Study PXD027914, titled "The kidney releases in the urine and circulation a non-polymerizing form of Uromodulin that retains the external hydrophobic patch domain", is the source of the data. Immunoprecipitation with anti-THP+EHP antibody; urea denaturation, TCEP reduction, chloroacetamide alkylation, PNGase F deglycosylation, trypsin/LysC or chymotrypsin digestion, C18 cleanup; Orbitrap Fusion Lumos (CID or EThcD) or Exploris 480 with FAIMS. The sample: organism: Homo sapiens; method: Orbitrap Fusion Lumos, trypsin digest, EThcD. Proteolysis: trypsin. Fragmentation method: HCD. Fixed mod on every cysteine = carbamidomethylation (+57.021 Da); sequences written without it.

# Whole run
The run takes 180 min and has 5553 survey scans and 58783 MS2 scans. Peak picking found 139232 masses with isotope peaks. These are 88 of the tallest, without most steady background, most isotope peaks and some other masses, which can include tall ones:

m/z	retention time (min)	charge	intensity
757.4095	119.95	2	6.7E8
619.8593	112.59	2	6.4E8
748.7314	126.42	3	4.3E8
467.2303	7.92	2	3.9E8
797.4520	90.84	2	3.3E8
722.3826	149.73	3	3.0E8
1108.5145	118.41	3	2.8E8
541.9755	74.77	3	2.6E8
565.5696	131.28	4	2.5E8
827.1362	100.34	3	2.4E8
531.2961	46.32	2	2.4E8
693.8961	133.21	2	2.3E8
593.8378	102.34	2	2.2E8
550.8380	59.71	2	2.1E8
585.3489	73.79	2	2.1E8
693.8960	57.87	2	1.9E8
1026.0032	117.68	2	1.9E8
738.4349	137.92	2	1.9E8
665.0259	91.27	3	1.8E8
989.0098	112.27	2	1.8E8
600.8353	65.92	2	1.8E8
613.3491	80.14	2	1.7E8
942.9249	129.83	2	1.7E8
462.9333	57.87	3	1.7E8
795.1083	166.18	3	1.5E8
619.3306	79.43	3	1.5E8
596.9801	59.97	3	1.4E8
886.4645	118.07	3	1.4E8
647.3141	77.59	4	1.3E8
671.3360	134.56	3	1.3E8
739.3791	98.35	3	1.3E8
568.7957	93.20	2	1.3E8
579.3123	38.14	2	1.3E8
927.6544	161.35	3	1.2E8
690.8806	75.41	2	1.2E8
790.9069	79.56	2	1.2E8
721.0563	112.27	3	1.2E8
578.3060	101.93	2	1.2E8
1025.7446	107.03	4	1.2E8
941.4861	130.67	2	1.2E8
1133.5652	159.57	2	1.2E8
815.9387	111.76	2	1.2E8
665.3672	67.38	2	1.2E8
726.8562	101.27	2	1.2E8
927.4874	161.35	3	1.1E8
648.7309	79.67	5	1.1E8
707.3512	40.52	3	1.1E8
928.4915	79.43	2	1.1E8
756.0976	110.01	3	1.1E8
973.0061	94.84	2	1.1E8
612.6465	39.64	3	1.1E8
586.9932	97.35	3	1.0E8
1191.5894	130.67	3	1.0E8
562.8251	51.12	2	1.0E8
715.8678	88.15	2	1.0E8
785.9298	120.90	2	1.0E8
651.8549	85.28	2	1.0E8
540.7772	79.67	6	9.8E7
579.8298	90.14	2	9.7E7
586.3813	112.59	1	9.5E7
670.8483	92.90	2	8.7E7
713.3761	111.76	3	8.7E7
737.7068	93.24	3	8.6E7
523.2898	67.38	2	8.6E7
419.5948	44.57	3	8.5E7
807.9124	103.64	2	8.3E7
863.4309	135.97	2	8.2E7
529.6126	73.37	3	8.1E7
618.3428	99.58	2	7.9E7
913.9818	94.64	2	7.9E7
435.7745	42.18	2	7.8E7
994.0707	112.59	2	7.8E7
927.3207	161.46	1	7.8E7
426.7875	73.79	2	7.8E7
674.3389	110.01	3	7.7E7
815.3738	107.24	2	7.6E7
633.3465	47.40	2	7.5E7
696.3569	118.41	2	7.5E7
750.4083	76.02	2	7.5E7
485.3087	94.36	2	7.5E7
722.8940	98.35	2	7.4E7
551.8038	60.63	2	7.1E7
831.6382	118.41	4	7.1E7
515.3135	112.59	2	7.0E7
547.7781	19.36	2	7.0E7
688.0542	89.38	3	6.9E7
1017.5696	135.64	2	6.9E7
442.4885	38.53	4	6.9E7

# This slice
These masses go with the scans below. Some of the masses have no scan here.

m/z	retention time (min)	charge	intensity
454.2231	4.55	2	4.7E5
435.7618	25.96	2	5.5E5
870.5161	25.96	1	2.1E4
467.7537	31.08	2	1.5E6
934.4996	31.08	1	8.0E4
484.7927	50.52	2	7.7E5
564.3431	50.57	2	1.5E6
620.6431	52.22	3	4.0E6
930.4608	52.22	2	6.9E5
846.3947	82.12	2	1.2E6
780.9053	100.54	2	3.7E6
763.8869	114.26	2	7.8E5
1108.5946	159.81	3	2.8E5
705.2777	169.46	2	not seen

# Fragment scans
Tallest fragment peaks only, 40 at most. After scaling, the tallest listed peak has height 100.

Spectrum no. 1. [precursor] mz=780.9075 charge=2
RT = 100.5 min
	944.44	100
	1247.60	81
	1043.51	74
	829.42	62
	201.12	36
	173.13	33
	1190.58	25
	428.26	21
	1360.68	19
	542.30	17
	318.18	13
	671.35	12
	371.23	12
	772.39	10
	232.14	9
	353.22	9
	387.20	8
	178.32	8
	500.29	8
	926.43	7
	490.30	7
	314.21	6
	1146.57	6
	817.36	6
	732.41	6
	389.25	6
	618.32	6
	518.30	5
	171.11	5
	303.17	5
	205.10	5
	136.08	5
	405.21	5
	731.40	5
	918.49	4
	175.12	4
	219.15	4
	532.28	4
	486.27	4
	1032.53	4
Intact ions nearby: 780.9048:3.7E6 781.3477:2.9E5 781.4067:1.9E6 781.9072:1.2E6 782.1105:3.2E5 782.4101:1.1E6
Ions assigned:
175.12	y1
232.14	y2
428.26	y4
542.30	y5
671.35	y6
772.39	y7
829.42	y8
944.44	y9
1043.51	y10
1190.58	y11
1247.60	y12
1360.68	y13
201.12	b2
314.21	b3
371.23	b4
518.30	b5
926.43	y9-H2O
353.22	b4-H2O
500.29	b5-H2O
173.13	a2
490.30	a5
171.11	internal IG
205.10	internal GF
318.18	internal IGF
Leading candidate: SIIGFVDGTENPVGR
Match probability: 0.99
Runners-up: none close

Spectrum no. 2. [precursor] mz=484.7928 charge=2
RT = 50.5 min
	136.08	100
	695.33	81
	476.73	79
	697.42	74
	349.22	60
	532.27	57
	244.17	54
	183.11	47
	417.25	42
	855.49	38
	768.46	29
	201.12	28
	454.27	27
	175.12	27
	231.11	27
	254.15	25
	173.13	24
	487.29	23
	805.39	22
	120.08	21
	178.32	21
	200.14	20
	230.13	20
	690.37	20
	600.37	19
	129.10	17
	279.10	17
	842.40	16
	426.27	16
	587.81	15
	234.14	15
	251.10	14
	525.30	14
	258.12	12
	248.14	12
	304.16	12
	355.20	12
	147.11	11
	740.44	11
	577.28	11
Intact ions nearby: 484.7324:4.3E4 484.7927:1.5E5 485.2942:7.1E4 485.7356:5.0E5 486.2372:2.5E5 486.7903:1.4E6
Ions assigned:
147.11	y1
244.17	y2
487.29	y5
600.37	y6
697.42	y7
349.22	y7^2
768.46	y8
855.49	y9
201.12	b2
129.10	y1-H2O
183.11	b2-H2O
254.15	b3-H2O
173.13	a2
355.20	internal PISG
454.27	internal PISGV
Leading candidate: LSAPISGVPK
Match probability: 0.50
Runners-up: LSAPLSGVPK - 0.50

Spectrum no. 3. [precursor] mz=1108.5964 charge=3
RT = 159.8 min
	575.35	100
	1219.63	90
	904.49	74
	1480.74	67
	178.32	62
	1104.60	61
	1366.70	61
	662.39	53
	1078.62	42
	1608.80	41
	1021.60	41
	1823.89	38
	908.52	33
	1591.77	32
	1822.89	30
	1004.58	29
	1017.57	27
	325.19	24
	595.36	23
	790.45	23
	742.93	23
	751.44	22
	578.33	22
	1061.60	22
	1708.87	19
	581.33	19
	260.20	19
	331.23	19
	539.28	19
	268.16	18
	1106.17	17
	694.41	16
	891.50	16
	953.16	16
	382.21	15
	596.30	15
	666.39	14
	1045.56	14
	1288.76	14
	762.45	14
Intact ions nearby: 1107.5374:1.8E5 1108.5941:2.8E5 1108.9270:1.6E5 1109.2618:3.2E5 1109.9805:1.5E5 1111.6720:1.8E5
Ions assigned:
260.20	y2
331.23	y3
575.35	y5
662.39	y6
790.45	y7
904.49	y8
1017.57	y9
1104.60	y10
1219.63	y11
1366.70	y12
1480.74	y13
1608.80	y14
1822.89	y16
595.36	b6
666.39	b7
908.52	b9
1021.60	b10
1078.62	b11
1288.76	b13
751.44	b15^2
1591.77	y14-NH3
578.33	b6-NH3
325.19	b7-NH3^2
762.45	b8-NH3
891.50	b9-NH3
1004.58	b10-NH3
1061.60	b11-NH3
742.93	b15-NH3^2
268.16	internal PAV
382.21	internal GPLN
539.28	internal PLNVD
581.33	internal PAVALE
1823.89	y16 iso1
Leading candidate: QAKPAVALELGPLNVDVQNFDSLNQSPFALK
Match probability: 0.99
Runners-up: none close

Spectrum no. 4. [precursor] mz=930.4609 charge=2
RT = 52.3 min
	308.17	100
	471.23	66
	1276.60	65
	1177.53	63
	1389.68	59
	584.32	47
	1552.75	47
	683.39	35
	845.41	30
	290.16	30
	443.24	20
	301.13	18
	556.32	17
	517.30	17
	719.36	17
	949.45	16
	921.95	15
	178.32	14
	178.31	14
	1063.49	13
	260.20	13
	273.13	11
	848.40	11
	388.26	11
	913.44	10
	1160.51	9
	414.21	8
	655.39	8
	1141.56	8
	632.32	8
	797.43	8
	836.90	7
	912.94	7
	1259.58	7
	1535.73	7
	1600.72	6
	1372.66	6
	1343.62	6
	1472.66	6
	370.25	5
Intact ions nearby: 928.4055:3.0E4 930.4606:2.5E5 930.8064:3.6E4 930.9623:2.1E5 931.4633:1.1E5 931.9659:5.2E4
Ions assigned:
260.20	y2
388.26	y3
517.30	y4
632.32	y5
719.36	y6
848.40	y7
949.45	y8
1063.49	y9
1177.53	y10
1276.60	y11
1389.68	y12
1552.75	y13
845.41	y14^2
308.17	b3
471.23	b4
584.32	b5
683.39	b6
797.43	b7
1141.56	b10
1343.62	b12
1472.66	b13
1600.72	b14
370.25	y3-H2O
1160.51	y10-NH3
1259.58	y11-NH3
1372.66	y12-NH3
1535.73	y13-NH3
836.90	y14-NH3^2
290.16	b3-H2O
443.24	a4
556.32	a5
655.39	a6
921.95	precursor-NH3^2
273.13	internal HY-CO
301.13	internal HY
414.21	internal LHY
Leading candidate: GLHYLVNNTESDEQLK
Match probability: 0.99
Runners-up: none close

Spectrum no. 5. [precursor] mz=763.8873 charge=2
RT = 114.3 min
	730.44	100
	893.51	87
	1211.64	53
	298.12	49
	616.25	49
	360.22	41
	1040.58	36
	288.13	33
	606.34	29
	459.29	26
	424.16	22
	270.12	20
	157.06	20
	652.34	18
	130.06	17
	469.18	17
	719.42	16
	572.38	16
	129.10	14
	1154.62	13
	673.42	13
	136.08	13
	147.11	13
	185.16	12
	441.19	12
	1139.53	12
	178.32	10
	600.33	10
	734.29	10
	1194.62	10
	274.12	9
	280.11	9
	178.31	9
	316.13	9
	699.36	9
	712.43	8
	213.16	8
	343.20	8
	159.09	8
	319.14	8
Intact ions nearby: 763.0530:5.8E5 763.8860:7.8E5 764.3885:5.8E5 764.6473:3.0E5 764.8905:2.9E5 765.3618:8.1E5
Ions assigned:
147.11	y1
360.22	y3
459.29	y4
572.38	y5
673.42	y6
730.44	y7
893.51	y8
1040.58	y9
1154.62	y10
1211.64	y11
699.36	y12^2
316.13	b2
129.10	y1-H2O
343.20	y3-NH3
712.43	y7-H2O
1194.62	y11-NH3
298.12	b2-H2O
469.18	b4-H2O
616.25	b5-H2O
288.13	a2
185.16	internal LV-CO
213.16	internal LV
319.14	internal GNF
136.08	imm Y
159.09	imm W
Leading candidate: EWGNFYGTLVNVK
Match probability: 0.99
Runners-up: none close

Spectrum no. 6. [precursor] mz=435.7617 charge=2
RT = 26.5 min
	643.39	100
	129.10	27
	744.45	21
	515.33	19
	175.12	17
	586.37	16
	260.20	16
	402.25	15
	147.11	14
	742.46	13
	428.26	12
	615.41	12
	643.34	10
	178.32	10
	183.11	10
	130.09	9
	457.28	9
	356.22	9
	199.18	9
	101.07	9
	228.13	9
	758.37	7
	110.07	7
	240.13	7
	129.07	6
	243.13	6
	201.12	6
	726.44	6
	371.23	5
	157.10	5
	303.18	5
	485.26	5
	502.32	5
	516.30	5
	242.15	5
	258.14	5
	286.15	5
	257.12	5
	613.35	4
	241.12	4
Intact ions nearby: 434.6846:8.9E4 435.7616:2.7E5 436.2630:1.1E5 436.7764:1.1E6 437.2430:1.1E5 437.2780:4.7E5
Ions assigned:
175.12	y1
303.18	y2
402.25	y3
515.33	y4
586.37	y5
643.39	y6
742.46	y7
129.07	b2
228.13	b3
286.15	y2-NH3
101.07	a2
129.10	internal VG-CO
157.10	internal VG
242.15	internal GAL
Leading candidate: GAVGALVQR
Match probability: 0.99
Runners-up: none close

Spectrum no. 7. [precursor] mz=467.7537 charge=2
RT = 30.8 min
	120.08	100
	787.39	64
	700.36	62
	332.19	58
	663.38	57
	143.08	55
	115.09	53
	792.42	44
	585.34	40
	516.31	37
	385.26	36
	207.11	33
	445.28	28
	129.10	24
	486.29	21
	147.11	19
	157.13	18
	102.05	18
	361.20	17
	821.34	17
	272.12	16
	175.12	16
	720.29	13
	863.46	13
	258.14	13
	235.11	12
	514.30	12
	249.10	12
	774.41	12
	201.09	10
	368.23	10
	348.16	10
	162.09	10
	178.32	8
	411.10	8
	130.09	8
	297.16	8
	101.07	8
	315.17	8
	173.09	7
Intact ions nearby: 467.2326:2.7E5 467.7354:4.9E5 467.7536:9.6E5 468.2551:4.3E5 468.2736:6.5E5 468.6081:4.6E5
Ions assigned:
147.11	y1
332.19	y3
445.28	y4
516.31	y5
663.38	y6
792.42	y7
863.46	y8
143.08	b2
272.12	b3
129.10	y1-H2O
130.09	y1-NH3
258.14	y2-NH3
315.17	y3-NH3
774.41	y7-H2O
115.09	a2
173.09	internal AE-CO
201.09	internal AE
348.16	internal AEF
101.07	imm Q
102.05	imm E
120.08	imm F
Leading candidate: AAEFAIGQK
Match probability: 0.99
Runners-up: none close
Apparently also in the isolation window: FSDAEPLR (2+), giving y1 175.12, b2 235.11, y3 385.26, y4 514.30, y5 585.34, y6 700.36, y7 787.39

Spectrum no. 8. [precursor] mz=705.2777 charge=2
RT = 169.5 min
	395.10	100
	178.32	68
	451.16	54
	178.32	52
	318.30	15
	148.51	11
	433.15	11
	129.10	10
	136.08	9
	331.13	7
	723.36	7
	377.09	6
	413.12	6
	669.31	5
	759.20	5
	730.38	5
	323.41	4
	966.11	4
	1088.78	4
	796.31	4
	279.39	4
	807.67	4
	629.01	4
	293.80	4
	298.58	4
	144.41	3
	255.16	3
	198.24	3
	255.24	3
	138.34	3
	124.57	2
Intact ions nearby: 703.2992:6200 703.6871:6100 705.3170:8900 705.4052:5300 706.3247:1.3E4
Ions assigned: none
Leading candidate: unassigned

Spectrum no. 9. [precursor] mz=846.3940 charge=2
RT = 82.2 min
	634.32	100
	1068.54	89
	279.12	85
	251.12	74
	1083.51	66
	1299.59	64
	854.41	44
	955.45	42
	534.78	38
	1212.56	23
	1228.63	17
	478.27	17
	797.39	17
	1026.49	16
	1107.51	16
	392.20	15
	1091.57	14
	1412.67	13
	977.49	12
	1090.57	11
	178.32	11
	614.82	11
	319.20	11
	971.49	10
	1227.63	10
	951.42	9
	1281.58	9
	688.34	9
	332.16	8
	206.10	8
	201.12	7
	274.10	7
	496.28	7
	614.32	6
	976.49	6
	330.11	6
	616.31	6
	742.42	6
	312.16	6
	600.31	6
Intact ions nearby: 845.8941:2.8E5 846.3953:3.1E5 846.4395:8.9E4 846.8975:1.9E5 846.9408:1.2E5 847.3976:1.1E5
Ions assigned: none
Leading candidate: not identified
Seems to contain ions of: MFISEGATGYPSMTAK (2+), giving b2 279.12, y3 319.20, b3 392.20, y6 634.32, y7 797.39, y8 854.41, y9 955.45, y10 1026.49, y11 1083.51, y12 1212.56, y13 1299.59, y14 1412.67

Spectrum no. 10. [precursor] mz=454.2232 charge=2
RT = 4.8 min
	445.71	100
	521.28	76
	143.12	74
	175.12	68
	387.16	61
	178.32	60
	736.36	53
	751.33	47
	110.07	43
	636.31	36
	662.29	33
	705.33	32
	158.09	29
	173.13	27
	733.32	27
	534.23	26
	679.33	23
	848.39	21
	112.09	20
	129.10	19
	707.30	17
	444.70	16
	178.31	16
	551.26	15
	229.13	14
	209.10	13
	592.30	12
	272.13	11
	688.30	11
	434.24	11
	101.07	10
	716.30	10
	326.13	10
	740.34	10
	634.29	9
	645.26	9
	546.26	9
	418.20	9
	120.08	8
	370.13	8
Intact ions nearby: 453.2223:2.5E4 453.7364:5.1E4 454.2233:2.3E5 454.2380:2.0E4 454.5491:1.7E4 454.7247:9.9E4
Ions assigned:
175.12	y1
521.28	y4
636.31	y5
751.33	y6
272.13	b2
387.16	b3
534.23	b4
662.29	b5
733.32	b6
158.09	y1-NH3
229.13	y2-NH3
370.13	b3-NH3
645.26	b5-NH3
716.30	b6-NH3
634.29	a5
705.33	a6
445.71	precursor-NH3^2
101.07	imm Q
112.09	imm R-NH3
120.08	imm F
Leading candidate: RDDFQAR
Match probability: 0.99
Runners-up: none close

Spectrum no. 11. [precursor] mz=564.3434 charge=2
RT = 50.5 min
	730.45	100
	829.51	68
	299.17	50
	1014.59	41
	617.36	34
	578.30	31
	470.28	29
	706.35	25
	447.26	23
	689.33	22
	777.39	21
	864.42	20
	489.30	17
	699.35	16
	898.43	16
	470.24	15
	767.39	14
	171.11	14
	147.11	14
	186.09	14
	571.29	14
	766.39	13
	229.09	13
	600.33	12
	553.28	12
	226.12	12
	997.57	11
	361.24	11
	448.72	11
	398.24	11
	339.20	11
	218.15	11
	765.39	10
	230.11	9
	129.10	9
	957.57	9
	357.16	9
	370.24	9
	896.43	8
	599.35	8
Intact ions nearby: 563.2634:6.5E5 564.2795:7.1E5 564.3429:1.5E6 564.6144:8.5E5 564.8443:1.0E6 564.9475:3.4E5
Ions assigned:
147.11	y1
361.24	y3
489.30	y4
617.36	y5
730.45	y6
829.51	y7
957.57	y8
1014.59	y9
171.11	b2
299.17	b3
398.24	b4
129.10	y1-H2O
599.35	y5-H2O
600.33	y5-NH3
470.28	y8-H2O^2
997.57	y9-NH3
370.24	a4
186.09	internal GQ
230.11	internal QT
Leading candidate: LGQVLQQTLK
Match probability: 0.99
Runners-up: none close

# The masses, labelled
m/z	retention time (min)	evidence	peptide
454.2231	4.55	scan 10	RDDFQAR
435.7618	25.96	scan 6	GAVGALVQR
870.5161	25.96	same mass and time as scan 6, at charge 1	GAVGALVQR
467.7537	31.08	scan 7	AAEFAIGQK
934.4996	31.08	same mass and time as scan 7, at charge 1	AAEFAIGQK
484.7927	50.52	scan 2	LSAPISGVPK (I or L uncertain)
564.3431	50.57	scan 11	LGQVLQQTLK
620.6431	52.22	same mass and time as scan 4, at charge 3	GLHYLVNNTESDEQLK
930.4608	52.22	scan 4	GLHYLVNNTESDEQLK
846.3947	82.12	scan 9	no label
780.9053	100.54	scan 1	SIIGFVDGTENPVGR
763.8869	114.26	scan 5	EWGNFYGTLVNVK
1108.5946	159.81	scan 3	QAKPAVALELGPLNVDVQNFDSLNQSPFALK
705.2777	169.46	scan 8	no label